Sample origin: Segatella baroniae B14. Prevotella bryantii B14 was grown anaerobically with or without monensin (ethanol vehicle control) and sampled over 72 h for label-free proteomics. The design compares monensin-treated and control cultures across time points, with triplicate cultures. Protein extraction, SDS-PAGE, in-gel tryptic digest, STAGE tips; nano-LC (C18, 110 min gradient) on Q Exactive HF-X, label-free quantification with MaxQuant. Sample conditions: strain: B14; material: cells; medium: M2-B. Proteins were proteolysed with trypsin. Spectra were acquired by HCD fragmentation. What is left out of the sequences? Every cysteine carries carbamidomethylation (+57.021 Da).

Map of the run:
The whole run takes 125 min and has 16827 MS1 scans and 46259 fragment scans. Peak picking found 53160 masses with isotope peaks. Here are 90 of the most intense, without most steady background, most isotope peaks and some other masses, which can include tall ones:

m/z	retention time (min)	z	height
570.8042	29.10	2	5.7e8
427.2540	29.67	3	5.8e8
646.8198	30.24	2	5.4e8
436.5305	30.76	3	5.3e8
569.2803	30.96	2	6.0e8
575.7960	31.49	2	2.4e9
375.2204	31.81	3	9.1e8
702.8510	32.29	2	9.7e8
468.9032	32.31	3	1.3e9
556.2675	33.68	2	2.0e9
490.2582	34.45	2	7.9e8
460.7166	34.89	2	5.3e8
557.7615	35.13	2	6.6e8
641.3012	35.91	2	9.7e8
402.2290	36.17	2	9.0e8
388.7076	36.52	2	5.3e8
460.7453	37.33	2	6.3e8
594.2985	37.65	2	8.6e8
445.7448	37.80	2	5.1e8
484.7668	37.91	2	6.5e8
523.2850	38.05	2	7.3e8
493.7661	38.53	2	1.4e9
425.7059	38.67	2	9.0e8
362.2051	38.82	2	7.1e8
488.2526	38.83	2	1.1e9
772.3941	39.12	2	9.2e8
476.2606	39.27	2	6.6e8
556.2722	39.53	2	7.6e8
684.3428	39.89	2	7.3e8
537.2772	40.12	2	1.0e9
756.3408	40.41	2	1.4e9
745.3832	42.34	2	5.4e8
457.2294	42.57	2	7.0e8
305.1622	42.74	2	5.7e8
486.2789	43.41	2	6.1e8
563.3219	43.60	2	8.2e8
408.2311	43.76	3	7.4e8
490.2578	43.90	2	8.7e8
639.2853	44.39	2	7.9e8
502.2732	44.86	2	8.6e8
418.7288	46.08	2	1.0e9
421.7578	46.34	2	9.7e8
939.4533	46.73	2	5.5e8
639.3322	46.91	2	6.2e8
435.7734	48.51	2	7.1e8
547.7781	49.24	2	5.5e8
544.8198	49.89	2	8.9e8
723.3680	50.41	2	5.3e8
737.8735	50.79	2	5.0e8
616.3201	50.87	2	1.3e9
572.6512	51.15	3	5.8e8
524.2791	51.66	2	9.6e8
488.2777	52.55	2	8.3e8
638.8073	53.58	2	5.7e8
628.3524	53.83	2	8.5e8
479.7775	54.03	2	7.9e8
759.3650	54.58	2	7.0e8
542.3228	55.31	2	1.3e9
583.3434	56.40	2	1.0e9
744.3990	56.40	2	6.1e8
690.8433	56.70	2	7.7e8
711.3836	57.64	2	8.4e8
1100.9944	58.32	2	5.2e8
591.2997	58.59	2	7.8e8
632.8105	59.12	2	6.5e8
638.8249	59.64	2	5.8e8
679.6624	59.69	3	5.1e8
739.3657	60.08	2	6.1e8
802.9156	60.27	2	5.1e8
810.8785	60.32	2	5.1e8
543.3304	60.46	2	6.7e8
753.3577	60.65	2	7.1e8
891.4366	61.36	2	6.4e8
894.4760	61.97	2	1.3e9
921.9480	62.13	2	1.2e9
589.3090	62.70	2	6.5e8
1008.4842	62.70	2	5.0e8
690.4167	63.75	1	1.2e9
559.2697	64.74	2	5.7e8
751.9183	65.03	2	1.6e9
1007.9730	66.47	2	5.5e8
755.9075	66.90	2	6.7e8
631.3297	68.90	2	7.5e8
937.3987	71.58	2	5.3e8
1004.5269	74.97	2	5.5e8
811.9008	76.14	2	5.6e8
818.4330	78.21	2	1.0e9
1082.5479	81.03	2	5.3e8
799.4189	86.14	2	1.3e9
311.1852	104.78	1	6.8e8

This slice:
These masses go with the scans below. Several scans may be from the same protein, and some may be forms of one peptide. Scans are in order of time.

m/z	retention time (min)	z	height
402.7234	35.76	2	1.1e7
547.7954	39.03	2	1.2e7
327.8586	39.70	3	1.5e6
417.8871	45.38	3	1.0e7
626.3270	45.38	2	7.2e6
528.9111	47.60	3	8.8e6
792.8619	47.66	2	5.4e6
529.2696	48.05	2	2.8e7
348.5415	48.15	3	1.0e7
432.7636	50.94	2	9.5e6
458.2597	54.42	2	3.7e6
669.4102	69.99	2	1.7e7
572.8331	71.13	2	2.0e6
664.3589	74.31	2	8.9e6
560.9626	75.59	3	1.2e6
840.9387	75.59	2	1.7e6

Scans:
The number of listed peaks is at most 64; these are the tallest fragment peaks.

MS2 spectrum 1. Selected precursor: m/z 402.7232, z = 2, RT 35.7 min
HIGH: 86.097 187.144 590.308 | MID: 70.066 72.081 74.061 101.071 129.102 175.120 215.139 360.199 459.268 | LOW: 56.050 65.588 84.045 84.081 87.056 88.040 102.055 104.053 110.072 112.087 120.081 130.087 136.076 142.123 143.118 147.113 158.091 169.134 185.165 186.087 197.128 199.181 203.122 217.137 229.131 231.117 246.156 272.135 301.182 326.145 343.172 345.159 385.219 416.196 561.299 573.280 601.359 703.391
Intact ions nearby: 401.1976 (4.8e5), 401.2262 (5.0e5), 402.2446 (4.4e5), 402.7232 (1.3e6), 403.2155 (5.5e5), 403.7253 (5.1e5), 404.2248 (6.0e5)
Annotation:
mz,ion
72.08,imm V
74.06,a1
86.10,imm L/I
87.06,imm N
104.05,imm M
112.09,imm R-17
158.09,y1-17
175.12,y1
186.09,internal NA
187.14,a2
197.13,b2-18
203.12,internal MV-28
215.14,b2
229.13,y2-17
231.12,internal MV
246.16,y2
343.17,y3-17
345.16,internal MVN
360.20,y3
416.20,internal MVNA
459.27,y4
573.28,y5-17
590.31,y5
703.39,y6
Sequence: TIMVNAR
How sure: firm, 99%
Protein: non-reducing end alpha-L-arabinofuranosidase (PBR_2496, D8DZD6, Segatella baroniae)

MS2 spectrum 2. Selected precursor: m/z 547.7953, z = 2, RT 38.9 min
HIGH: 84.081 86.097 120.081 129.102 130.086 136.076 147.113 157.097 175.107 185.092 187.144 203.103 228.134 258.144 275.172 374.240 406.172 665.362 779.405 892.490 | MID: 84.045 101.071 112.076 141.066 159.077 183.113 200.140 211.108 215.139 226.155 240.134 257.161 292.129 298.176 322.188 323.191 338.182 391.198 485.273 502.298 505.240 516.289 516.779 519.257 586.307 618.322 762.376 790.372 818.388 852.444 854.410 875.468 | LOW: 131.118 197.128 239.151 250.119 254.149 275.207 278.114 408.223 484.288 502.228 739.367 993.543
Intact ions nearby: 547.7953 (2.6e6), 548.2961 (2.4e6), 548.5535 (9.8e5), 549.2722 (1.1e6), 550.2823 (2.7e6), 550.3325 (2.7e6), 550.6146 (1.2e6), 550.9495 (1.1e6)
Annotation:
mz,ion
84.05,imm Q-17
84.08,imm K-17
86.10,imm L/I
101.07,imm Q
129.10,y1-18
130.09,y1-17
136.08,imm Y
147.11,y1
175.11,a2
185.09,b2-18
187.14,internal TL-28
197.13,internal TL-18
200.14,internal LN-28
203.10,b2
215.14,internal TL
228.13,internal LN
250.12,internal NY-28
257.16,y2-18
258.14,y2-17
275.17,y2
278.11,internal NY
292.13,internal YQ
298.18,b3-18
374.24,y3
391.20,internal LNY
406.17,internal NYQ
484.29,y4-18
485.27,y4-17
502.30,y4
505.24,internal NYQV
519.26,internal LNYQ
665.36,y5
762.38,y6-17
779.41,y6
875.47,y7-17
892.49,y7
993.54,y8
Sequence: TTLNYQVQK
How sure: firm, 99%
Protein: non-reducing end alpha-L-arabinofuranosidase (PBR_2496, D8DZD6, Segatella baroniae)

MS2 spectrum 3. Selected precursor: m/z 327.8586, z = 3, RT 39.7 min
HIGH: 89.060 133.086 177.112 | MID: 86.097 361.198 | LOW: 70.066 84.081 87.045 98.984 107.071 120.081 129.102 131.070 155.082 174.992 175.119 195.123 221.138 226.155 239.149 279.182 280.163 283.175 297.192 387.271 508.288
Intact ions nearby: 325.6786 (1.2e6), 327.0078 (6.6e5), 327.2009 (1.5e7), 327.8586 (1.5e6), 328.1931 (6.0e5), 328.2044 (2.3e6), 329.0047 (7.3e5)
Annotation:
mz,ion
70.07,imm P
84.08,imm K-17
86.10,imm L/I
175.12,y1
226.16,b2
279.18,b3-18
280.16,b3-17
297.19,b3
361.20,y2
508.29,b5
Sequence: KPAPNIWR
How sure: good, 90%
Protein: non-reducing end alpha-L-arabinofuranosidase (PBR_2496, D8DZD6, Segatella baroniae)

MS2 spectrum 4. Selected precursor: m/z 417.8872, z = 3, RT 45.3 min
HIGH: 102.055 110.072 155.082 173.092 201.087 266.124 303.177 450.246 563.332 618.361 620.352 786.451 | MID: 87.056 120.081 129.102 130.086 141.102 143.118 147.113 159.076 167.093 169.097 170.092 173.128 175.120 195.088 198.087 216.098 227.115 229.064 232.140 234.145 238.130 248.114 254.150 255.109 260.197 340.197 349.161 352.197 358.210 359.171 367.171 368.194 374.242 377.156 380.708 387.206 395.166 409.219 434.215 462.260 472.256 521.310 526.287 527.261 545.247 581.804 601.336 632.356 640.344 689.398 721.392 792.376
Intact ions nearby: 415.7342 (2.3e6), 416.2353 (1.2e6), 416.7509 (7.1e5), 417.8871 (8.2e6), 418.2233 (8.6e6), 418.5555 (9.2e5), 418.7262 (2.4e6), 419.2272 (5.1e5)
Annotation:
mz,ion
87.06,imm N
102.06,imm E
110.07,imm H
120.08,imm F
129.10,y1-18
130.09,y1-17
147.11,y1
173.09,a2
201.09,b2
260.20,y2
266.12,internal AGH
359.17,internal PFN
374.24,y3
395.17,internal EAGH
462.26,y8^2
472.26,internal PFNL
521.31,y4
526.29,y10^2
527.26,internal PAPFN
545.25,b6-18
581.80,y11-18^2
601.34,y5-17
618.36,y5
640.34,internal PAPFNL
689.40,y6
786.45,y7
Sequence: AEAGHPAPFNLK
How sure: firm, 99%
Protein: non-reducing end alpha-L-arabinofuranosidase (PBR_2496, D8DZD6, Segatella baroniae)
Probably co-isolated: GGTGLFAGR, 2+, precursor 418.22. Ions: y1 175.12, b3 216.10, y2 232.14, y3 303.18, y4 450.25, y5 563.33, y6 620.35

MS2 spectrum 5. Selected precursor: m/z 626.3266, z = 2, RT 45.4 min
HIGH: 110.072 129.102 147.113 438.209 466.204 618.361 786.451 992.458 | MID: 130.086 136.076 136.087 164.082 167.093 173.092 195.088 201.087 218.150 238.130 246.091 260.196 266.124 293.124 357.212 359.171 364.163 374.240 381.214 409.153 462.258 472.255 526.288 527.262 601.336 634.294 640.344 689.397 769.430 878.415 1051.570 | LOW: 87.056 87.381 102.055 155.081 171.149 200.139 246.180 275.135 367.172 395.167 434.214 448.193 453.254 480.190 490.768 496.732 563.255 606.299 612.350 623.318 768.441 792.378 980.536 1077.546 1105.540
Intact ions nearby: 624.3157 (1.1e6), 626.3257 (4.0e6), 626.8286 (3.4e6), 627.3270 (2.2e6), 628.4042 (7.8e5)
Same neutral mass as scan 4, at another charge and at about the same time. The peaks in common include that scan's y1, y2, y3, y5, y6, y7, y8^2 and y10^2.
Annotation:
mz,ion
87.06,imm N
102.06,imm E
110.07,imm H
129.10,y1-18
130.09,y1-17
147.11,y1
167.09,internal GH-28
173.09,a2
195.09,internal GH
201.09,b2
260.20,y2
266.12,internal AGH
357.21,y3-17
359.17,internal PFN
374.24,y3
395.17,internal EAGH
438.21,a5
448.19,b5-18
462.26,y8^2
466.20,b5
472.26,internal PFNL
490.77,y9^2
496.73,b10^2
526.29,y10^2
527.26,internal PAPFN
563.26,b6
601.34,y5-17
606.30,a7
618.36,y5
634.29,b7
640.34,internal PAPFNL
689.40,y6
769.43,y7-17
786.45,y7
878.42,b9
980.54,y9
992.46,b10
1051.57,y10
1077.55,a11
1105.54,b11
Sequence: AEAGHPAPFNLK
How sure: firm, 99%
Protein: non-reducing end alpha-L-arabinofuranosidase (PBR_2496, D8DZD6, Segatella baroniae)

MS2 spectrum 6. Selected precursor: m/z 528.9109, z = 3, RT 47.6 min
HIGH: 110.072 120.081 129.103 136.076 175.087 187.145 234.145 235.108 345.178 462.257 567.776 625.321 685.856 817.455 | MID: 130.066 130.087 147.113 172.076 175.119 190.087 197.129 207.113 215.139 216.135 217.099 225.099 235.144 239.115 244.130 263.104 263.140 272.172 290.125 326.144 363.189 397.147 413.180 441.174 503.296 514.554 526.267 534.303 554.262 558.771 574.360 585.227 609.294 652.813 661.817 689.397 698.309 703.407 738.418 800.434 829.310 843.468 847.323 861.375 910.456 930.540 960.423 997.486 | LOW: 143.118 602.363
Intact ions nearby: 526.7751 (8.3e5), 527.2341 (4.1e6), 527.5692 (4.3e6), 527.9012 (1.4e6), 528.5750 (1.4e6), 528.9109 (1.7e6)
Annotation:
mz,ion
110.07,imm H
120.08,imm F
129.10,y1-18
130.09,y1-17
136.08,imm Y
147.11,y1
216.14,y2-18
225.10,internal HS
234.15,y2
235.11,a2
235.14,internal YV-28
239.12,internal TH
263.10,b2
263.14,internal YV
326.14,internal STH
345.18,y3-18
363.19,y3
397.15,internal HSGD
413.18,internal STHS
462.26,y4
558.77,y10-18^2
567.78,y10^2
609.29,y11-18^2
625.32,y5
652.81,y12-18^2
661.82,y12^2
829.31,b8-18
847.32,b8
910.46,y8
997.49,y9
Sequence: DFSTHSGDIYVESK
How sure: firm, 99%
Protein: non-reducing end alpha-L-arabinofuranosidase (PBR_2496, D8DZD6, Segatella baroniae)
Probably co-isolated: TLSTDHIQSVTINR, 3+, precursor 528.95. Ions: y1 175.12, b2 215.14, y4 503.30, y5 602.36, y6 689.40, y7 817.46, y8 930.54

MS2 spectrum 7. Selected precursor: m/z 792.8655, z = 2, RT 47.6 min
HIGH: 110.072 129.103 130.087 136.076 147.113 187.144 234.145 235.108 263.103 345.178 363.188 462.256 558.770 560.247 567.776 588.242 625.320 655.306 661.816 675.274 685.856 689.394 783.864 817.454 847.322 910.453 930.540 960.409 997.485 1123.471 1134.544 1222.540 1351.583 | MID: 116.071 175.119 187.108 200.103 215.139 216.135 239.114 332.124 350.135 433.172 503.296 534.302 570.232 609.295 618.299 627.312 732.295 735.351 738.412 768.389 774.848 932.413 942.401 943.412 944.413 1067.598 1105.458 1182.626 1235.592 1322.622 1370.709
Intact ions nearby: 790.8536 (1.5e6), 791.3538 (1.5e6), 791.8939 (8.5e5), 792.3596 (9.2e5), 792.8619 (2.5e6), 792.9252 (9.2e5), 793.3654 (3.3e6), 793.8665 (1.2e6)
The same neutral mass as scan 6, in a different charge state and at about the same time. Shared peaks include that scan's y2, y3, y4, y5, y8, y9, y10^2 and y12^2.
Annotation:
mz,ion
110.07,imm H
129.10,y1-18
130.09,y1-17
136.08,imm Y
147.11,y1
216.14,y2-18
234.15,y2
235.11,a2
239.11,internal TH
263.10,b2
332.12,b3-18
345.18,y3-18
350.14,b3
363.19,y3
433.17,b4-18
462.26,y4
558.77,y10-18^2
560.25,a5
567.78,y10^2
570.23,b5-18
588.24,b5
609.30,y11-18^2
618.30,y11^2
625.32,y5
661.82,y12^2
675.27,b6
732.30,b7
735.35,y13^2
738.41,y6
783.86,precursor-18^2
847.32,b8
910.45,y8
932.41,a9
942.40,b9-18
943.41,b9-18 isotope
960.41,b9
997.49,y9
1105.46,b10-18
1123.47,b10
1134.54,y10
1222.54,b11
1235.59,y11
1322.62,y12
1351.58,b12
Sequence: DFSTHSGDIYVESK
How sure: firm, 99%
Protein: non-reducing end alpha-L-arabinofuranosidase (PBR_2496, D8DZD6, Segatella baroniae)

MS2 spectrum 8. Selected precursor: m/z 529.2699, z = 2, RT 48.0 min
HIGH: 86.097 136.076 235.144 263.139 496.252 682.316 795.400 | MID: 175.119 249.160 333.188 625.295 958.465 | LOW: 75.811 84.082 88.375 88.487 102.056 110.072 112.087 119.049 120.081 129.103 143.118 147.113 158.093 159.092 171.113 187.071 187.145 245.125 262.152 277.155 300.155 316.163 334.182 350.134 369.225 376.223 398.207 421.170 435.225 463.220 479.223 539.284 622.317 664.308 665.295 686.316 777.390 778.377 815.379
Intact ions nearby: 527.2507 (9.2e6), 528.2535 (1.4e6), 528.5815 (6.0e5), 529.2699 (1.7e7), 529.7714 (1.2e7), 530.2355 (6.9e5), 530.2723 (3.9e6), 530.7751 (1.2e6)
Annotation:
mz,ion
86.10,imm L/I
102.06,imm E
112.09,imm R-17
136.08,imm Y
143.12,internal LG-28
158.09,y1-17
171.11,internal LG
175.12,y1
187.07,internal GE
235.14,a2
249.16,internal YL-28
262.15,y2
263.14,b2
277.16,internal YL
300.16,internal LGE
316.16,y3-17
333.19,y3
350.13,internal GEY
376.22,b3
398.21,y7^2
421.17,internal GEYA
463.22,internal YLGE
479.22,y4-17
496.25,y4
625.30,y5
664.31,y6-18
665.30,y6-17
682.32,y6
777.39,y7-18
778.38,b7-18
795.40,y7
958.47,y8
Sequence: VYLGEYASR
How sure: firm, 99%
Protein: non-reducing end alpha-L-arabinofuranosidase (PBR_2496, D8DZD6, Segatella baroniae)

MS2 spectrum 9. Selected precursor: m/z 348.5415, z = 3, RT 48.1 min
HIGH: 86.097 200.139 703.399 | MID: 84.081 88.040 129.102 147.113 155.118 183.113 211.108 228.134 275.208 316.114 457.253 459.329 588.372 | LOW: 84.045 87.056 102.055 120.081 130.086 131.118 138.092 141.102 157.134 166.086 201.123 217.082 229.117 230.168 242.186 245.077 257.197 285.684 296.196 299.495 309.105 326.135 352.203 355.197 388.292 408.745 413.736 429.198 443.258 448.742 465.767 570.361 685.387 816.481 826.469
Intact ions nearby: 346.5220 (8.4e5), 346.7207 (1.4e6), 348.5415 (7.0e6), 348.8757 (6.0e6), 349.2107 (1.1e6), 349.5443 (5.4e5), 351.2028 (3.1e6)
Annotation:
mz,ion
84.05,imm E-18
84.08,imm K-17
86.10,imm L/I
87.06,imm N
88.04,imm D
102.06,imm E
129.10,y1-18
130.09,y1-17
147.11,y1
200.14,a2
201.12,internal ID-28
211.11,b2-17
217.08,internal DE-28
228.13,b2
229.12,internal ID
230.17,y4^2
242.19,internal LK
245.08,internal DE
257.20,y2-18
275.21,y2
285.68,y5-18^2
316.11,internal DEA
352.20,y6^2
388.29,y3
408.75,y7^2
429.20,internal IDEA
457.25,y8-17^2
459.33,y4
465.77,y8^2
570.36,y5-18
588.37,y5
685.39,y6-18
703.40,y6
816.48,y7
Sequence: LNIDEALKK
How sure: firm, 99%
Protein: non-reducing end alpha-L-arabinofuranosidase (PBR_2496, D8DZD6, Segatella baroniae)

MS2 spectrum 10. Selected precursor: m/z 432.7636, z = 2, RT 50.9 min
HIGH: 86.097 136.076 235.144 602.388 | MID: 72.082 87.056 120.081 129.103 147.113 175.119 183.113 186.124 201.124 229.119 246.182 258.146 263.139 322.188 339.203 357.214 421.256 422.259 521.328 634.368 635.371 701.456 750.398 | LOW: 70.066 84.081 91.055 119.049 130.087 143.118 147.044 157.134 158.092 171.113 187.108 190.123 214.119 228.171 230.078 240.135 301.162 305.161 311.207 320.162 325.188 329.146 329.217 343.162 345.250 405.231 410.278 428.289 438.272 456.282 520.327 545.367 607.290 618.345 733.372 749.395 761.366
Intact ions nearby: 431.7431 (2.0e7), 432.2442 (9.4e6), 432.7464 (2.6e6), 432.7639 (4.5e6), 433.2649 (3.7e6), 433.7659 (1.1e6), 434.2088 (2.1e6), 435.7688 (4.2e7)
Annotation:
mz,ion
72.08,imm V
84.08,imm K-17
86.10,imm L/I
129.10,y1-18
130.09,y1-17
136.08,imm Y
143.12,internal GI-28
147.11,y1
171.11,internal GI
183.11,internal IS-18
187.11,internal SV
201.12,internal IS
228.17,y2-18
235.14,a2
240.14,internal GIS-18
246.18,y2
258.15,internal GIS
263.14,b2
320.16,b3
345.25,y3
357.21,internal VGIS
545.37,y5
602.39,y6
701.46,y7
Sequence: YVGISVVK
How sure: firm, 99%
Protein: non-reducing end alpha-L-arabinofuranosidase (PBR_2496, D8DZD6, Segatella baroniae)
Probably co-isolated: LDNVVFR, 2+, precursor 431.74. Ions: y1 175.12, b2 229.12, y2 322.19, b3 343.16, y3 421.26, y4 520.33, y5 634.37, y6 749.40

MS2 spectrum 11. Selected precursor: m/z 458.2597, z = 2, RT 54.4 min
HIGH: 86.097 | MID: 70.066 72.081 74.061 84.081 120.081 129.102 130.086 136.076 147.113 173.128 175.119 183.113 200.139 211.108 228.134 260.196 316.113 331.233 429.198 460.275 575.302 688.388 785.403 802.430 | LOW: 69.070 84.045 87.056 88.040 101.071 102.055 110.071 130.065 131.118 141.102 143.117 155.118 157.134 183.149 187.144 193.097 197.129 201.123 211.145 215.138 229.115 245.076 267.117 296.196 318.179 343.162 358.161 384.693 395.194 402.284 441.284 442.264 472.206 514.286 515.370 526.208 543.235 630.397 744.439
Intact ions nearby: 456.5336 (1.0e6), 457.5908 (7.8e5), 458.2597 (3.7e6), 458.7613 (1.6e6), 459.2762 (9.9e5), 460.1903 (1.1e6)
Relative to scan 9, the neutral mass is about 128.10 Da lighter. The peaks in common include scan 9's b2 and y1. Moved by the same mass: that scan's y3 to 260.20 (y2 here), y4 to 331.23 (y3 here), y5 to 460.28 (y4 here), y6 to 575.30 (y5 here), y7 to 688.39 (y6 here).
Annotation:
mz,ion
84.05,imm E-18
84.08,imm K-17
86.10,imm L/I
87.06,imm N
88.04,imm D
102.06,imm E
129.10,y1-18
130.09,y1-17
147.11,y1
200.14,a2
201.12,internal ID-28
211.11,b2-17
228.13,b2
229.12,internal ID
245.08,internal DE
260.20,y2
316.11,internal DEA
331.23,y3
343.16,internal NID
358.16,internal IDE
429.20,internal IDEA
442.26,y4-18
460.28,y4
472.21,internal NIDE
575.30,y5
688.39,y6
785.40,y7-17
802.43,y7
Sequence: LNIDEALK
How sure: firm, 99%
Protein: non-reducing end alpha-L-arabinofuranosidase (PBR_2496, D8DZD6, Segatella baroniae)

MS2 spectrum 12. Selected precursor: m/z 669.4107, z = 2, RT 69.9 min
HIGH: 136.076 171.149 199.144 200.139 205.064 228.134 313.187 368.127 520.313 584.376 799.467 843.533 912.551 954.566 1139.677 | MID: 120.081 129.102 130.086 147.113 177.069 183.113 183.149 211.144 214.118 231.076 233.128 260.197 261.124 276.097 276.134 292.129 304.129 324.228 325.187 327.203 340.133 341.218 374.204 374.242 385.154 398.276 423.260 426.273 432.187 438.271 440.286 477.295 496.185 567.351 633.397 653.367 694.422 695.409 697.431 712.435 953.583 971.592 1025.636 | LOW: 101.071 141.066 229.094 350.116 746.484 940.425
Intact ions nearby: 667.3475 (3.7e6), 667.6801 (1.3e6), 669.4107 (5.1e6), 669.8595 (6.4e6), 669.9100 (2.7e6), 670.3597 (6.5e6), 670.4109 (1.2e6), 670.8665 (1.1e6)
Annotation:
mz,ion
101.07,imm Q
129.10,y1-18
130.09,y1-17
147.11,y1
171.15,a2
199.14,b2
260.20,y2
313.19,b3
325.19,internal PLN
327.20,internal VNI
341.22,internal NIL
374.24,y3
398.28,a4
426.27,b4
438.27,internal PLNL
440.29,internal VNIL
567.35,y5-17
584.38,y5
695.41,y6-17
712.44,y6
799.47,y7
912.55,y8
1025.64,y9
1139.68,y10
Sequence: VVNILSQPLNLK
How sure: firm, 99%
Protein: non-reducing end alpha-L-arabinofuranosidase (PBR_2496, D8DZD6, Segatella baroniae)
Probably co-isolated: M(ox)GYQPILPYLK, 2+, precursor 669.86. Ions: b2 205.06, b3 368.13, y3 423.26, b4 496.19, y4 520.31, y5 633.40, y6 746.48, y7 843.53, y8 971.59

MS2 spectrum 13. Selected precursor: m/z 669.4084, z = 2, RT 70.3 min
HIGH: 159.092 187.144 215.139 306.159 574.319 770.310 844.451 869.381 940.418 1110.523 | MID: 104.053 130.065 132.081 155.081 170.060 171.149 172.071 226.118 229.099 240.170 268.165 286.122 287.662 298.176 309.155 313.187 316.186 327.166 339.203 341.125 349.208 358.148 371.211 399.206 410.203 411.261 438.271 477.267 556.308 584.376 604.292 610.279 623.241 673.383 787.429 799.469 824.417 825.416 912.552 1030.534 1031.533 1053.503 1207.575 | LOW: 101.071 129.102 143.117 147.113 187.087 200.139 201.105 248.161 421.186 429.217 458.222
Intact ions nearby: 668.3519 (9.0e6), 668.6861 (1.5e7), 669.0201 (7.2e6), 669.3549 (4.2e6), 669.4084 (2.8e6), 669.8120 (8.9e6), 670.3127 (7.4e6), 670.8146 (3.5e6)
The same precursor as scan 12 and at about the same time. Shared peaks include that scan's b3, y1, y5, y7 and y8.
Annotation:
mz,ion
101.07,imm Q
129.10,y1-18
147.11,y1
171.15,a2
313.19,b3
584.38,y5
799.47,y7
912.55,y8
Sequence: VVNILSQPLNLK
How sure: good, 90%
Protein: non-reducing end alpha-L-arabinofuranosidase (PBR_2496, D8DZD6, Segatella baroniae)
Probably co-isolated: MPGIAVFSDDMR, 2+, precursor 669.81. Ions: b2 229.10, b3 286.12, y2 306.16, b4 399.21, y3 421.19, y5 623.24, y6 770.31, y7 869.38, y8 940.42, y9 1053.50, y10 1110.52, y11 1207.58

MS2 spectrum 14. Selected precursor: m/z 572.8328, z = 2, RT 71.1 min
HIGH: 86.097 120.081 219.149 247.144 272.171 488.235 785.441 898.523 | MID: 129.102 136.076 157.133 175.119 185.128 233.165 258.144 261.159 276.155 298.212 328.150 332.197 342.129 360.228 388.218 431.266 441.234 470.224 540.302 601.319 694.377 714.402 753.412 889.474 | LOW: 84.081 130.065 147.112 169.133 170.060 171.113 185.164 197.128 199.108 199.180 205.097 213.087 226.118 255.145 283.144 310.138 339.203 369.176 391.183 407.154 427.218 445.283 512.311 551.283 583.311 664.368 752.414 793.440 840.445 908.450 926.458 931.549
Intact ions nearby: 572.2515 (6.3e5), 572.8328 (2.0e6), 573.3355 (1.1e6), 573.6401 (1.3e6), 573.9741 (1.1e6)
Annotation:
mz,ion
84.08,imm K-17
86.10,imm L/I
120.08,imm F
129.10,y1-18
147.11,y1
157.13,internal LA-28
185.13,internal LA
213.09,internal PD
219.15,a2
233.17,internal FL-28
247.14,b2
258.14,y2-18
261.16,internal FL
276.16,y2
298.21,internal LAI
332.20,internal FLA
342.13,internal PDE
360.23,b3
391.18,y3
431.27,b4
445.28,internal FLAI
470.22,y4-18
488.24,y4
583.31,y5-18
601.32,y5
714.40,y6
785.44,y7
898.52,y8
Sequence: VFLAIIPDEK
How sure: firm, 99%
Protein: non-reducing end alpha-L-arabinofuranosidase (PBR_2496, D8DZD6, Segatella baroniae)
Probably co-isolated: FYENYLPQLYPGSK, 3+, precursor 573.62. Ions: y4 388.22, y5 551.28, y6 664.37, y8 889.47

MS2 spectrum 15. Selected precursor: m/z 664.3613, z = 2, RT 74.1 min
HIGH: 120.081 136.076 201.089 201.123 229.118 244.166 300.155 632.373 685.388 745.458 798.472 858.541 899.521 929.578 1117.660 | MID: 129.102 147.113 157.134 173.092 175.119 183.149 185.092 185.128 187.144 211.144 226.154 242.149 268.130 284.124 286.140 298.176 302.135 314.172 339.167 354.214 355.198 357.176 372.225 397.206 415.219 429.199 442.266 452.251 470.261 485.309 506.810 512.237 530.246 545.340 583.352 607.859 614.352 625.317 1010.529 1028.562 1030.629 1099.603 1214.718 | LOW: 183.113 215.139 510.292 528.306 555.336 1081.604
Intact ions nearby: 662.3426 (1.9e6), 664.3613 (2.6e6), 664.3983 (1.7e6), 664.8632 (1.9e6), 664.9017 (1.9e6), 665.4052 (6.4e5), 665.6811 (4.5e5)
Annotation:
mz,ion
129.10,y1-18
147.11,y1
157.13,internal LA-28
173.09,internal AE-28
185.13,internal LA
187.14,internal TI-28
201.09,internal AE
201.12,a2
215.14,internal TI
226.15,y2-18
229.12,b2
242.15,internal LQ
244.17,y2
284.12,internal AET-18
300.16,b3
302.14,internal AET
314.17,internal LAE
354.21,y3-18
355.20,y3-17
372.23,y3
415.22,internal LAET
429.20,b4
485.31,y4
512.24,b5-18
530.25,b5
614.35,y5
625.32,b6-18
685.39,y6
798.47,y7
899.52,y8
1028.56,y9
1099.60,y10
Sequence: DLAETIAELQPK
How sure: firm, 99%
Protein: non-reducing end alpha-L-arabinofuranosidase (PBR_2496, D8DZD6, Segatella baroniae)
Probably co-isolated: LPSTAILSSIVAR, 2+, precursor 664.40. Ions: y1 175.12, b2 211.14, b3 298.18, b5 470.26, y5 545.34, y6 632.37, y7 745.46, y8 858.54, y9 929.58, y10 1030.63, y11 1117.66, y12 1214.72

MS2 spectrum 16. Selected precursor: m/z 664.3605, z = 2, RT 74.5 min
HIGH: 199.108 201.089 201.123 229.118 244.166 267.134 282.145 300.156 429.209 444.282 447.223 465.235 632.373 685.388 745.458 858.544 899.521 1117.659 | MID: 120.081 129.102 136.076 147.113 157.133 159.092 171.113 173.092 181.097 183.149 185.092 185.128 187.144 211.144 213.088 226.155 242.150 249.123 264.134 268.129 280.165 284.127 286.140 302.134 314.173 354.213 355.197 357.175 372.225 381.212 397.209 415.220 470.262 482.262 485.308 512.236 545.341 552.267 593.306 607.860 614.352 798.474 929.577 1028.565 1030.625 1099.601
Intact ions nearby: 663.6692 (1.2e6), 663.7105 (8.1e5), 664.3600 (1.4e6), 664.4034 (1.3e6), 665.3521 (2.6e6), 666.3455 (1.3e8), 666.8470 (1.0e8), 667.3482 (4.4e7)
Same precursor as scan 15 and at about the same time. The peaks in common include that scan's y3, y4, y5, y6, y7, y8, y9 and y10.
Annotation:
mz,ion
129.10,y1-18
147.11,y1
157.13,internal LA-28
173.09,internal AE-28
185.13,internal LA
201.09,internal AE
201.12,a2
226.16,y2-18
229.12,b2
242.15,internal LQ
244.17,y2
282.15,b3-18
284.13,internal AET-18
300.16,b3
302.13,internal AET
314.17,internal LAE
354.21,y3-18
355.20,y3-17
372.23,y3
415.22,internal LAET
485.31,y4
512.24,b5-18
614.35,y5
685.39,y6
798.47,y7
899.52,y8
1028.57,y9
1099.60,y10
Sequence: DLAETIAELQPK
How sure: firm, 99%
Protein: non-reducing end alpha-L-arabinofuranosidase (PBR_2496, D8DZD6, Segatella baroniae)
Probably co-isolated: LPSTAILSSIVAR, 2+, precursor 664.40. Ions: b2 211.14, b5 470.26, y5 545.34, y6 632.37, y7 745.46, y8 858.54, y9 929.58, y10 1030.63, y11 1117.66

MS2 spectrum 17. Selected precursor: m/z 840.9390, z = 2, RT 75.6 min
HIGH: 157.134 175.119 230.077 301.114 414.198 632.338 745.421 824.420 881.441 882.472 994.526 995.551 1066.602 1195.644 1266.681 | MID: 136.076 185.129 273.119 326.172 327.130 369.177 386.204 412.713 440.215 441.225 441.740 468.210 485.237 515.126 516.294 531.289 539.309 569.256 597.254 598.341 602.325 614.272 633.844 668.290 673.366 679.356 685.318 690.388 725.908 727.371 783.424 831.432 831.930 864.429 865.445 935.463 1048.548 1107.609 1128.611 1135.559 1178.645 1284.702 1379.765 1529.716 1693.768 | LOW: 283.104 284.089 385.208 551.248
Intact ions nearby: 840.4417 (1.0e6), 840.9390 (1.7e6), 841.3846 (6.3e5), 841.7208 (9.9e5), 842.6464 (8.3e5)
Annotation:
mz,ion
157.13,internal AL-28
175.12,y1
185.13,internal AL
230.08,b2
273.12,a3
283.10,b3-18
284.09,b3-17
301.11,b3
385.21,internal ALAE
386.20,a4
414.20,b4
441.74,y7^2
468.21,b5-17
485.24,b5
531.29,y4
597.25,b6-17
632.34,y5
633.84,y11^2
668.29,b7-17
685.32,b7
690.39,y12^2
725.91,y13^2
745.42,y6
831.43,precursor-18^2
831.93,precursor-17^2
865.45,y7-17
882.47,y7
935.46,b9
1048.55,b10
1066.60,y9
1195.64,y10
1266.68,y11
1379.77,y12
Sequence: DNALAEALHLTNIER with an M+1 precursor
How sure: firm, 99%
Protein: non-reducing end alpha-L-arabinofuranosidase (PBR_2496, D8DZD6, Segatella baroniae)

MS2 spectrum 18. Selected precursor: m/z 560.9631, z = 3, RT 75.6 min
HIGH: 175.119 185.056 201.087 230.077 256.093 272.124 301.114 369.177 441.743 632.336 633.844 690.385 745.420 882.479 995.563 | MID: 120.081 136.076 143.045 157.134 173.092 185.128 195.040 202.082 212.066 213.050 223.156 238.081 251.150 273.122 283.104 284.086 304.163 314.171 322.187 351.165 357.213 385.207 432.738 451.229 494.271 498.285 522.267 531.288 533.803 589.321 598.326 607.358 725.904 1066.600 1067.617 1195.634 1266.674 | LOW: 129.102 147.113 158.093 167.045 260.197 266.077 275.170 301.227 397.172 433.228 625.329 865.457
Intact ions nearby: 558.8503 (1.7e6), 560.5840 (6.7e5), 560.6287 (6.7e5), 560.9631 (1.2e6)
Annotation:
mz,ion
157.13,internal AL-28
158.09,y1-17
173.09,internal AE-28
175.12,y1
185.13,internal AL
201.09,internal AE
202.08,a2
212.07,b2-18
213.05,b2-17
223.16,internal LH-28
230.08,b2
251.15,internal LH
272.12,internal AEA
273.12,a3
283.10,b3-18
284.09,b3-17
301.11,b3
304.16,y2
314.17,internal LAE
322.19,internal ALH
385.21,internal ALAE
397.17,b4-17
432.74,y7-18^2
433.23,y7-17^2
441.74,y7^2
451.23,internal EALH
498.29,y8^2
531.29,y4
533.80,y9^2
589.32,y10-18^2
598.33,y10^2
625.33,y11-17^2
632.34,y5
633.84,y11^2
690.39,y12^2
725.90,y13^2
745.42,y6
865.46,y7-17
882.48,y7
995.56,y8
1066.60,y9
1195.63,y10
1266.67,y11
Sequence: DNALAEALHLTNIER with an M+1 precursor
How sure: firm, 99%
Protein: non-reducing end alpha-L-arabinofuranosidase (PBR_2496, D8DZD6, Segatella baroniae)

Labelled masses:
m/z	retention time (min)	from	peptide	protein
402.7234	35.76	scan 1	TIMVNAR	non-reducing end alpha-L-arabinofuranosidase (D8DZD6)
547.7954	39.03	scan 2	TTLNYQVQK	non-reducing end alpha-L-arabinofuranosidase (D8DZD6)
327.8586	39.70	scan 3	KPAPNIWR	non-reducing end alpha-L-arabinofuranosidase (D8DZD6)
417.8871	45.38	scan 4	AEAGHPAPFNLK	non-reducing end alpha-L-arabinofuranosidase (D8DZD6)
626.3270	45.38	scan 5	AEAGHPAPFNLK	non-reducing end alpha-L-arabinofuranosidase (D8DZD6)
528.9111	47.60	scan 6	DFSTHSGDIYVESK	non-reducing end alpha-L-arabinofuranosidase (D8DZD6)
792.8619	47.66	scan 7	DFSTHSGDIYVESK	non-reducing end alpha-L-arabinofuranosidase (D8DZD6)
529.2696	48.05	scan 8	VYLGEYASR	non-reducing end alpha-L-arabinofuranosidase (D8DZD6)
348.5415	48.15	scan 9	LNIDEALKK	non-reducing end alpha-L-arabinofuranosidase (D8DZD6)
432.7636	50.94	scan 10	YVGISVVK	non-reducing end alpha-L-arabinofuranosidase (D8DZD6)
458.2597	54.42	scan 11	LNIDEALK	non-reducing end alpha-L-arabinofuranosidase (D8DZD6)
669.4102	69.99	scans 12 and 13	VVNILSQPLNLK	non-reducing end alpha-L-arabinofuranosidase (D8DZD6)
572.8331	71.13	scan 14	VFLAIIPDEK	non-reducing end alpha-L-arabinofuranosidase (D8DZD6)
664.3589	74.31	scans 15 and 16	DLAETIAELQPK	non-reducing end alpha-L-arabinofuranosidase (D8DZD6)
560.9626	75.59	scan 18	DNALAEALHLTNIER with an M+1 precursor	non-reducing end alpha-L-arabinofuranosidase (D8DZD6)
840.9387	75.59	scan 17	DNALAEALHLTNIER with an M+1 precursor	non-reducing end alpha-L-arabinofuranosidase (D8DZD6)

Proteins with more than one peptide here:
- Scans 1, 2, 3, 4, 5, 6, 7, 8, 9, 10, 11, 12, 13, 14, 15, 16, 17 and 18: 13 peptides of non-reducing end alpha-L-arabinofuranosidase (PBR_2496, D8DZD6, Segatella baroniae). These scans cover residues 393-402, 428-439, 471-478, 561-572, 674-682, 688-702, 738-777, 788-799 and 804-810 of its 817 residues.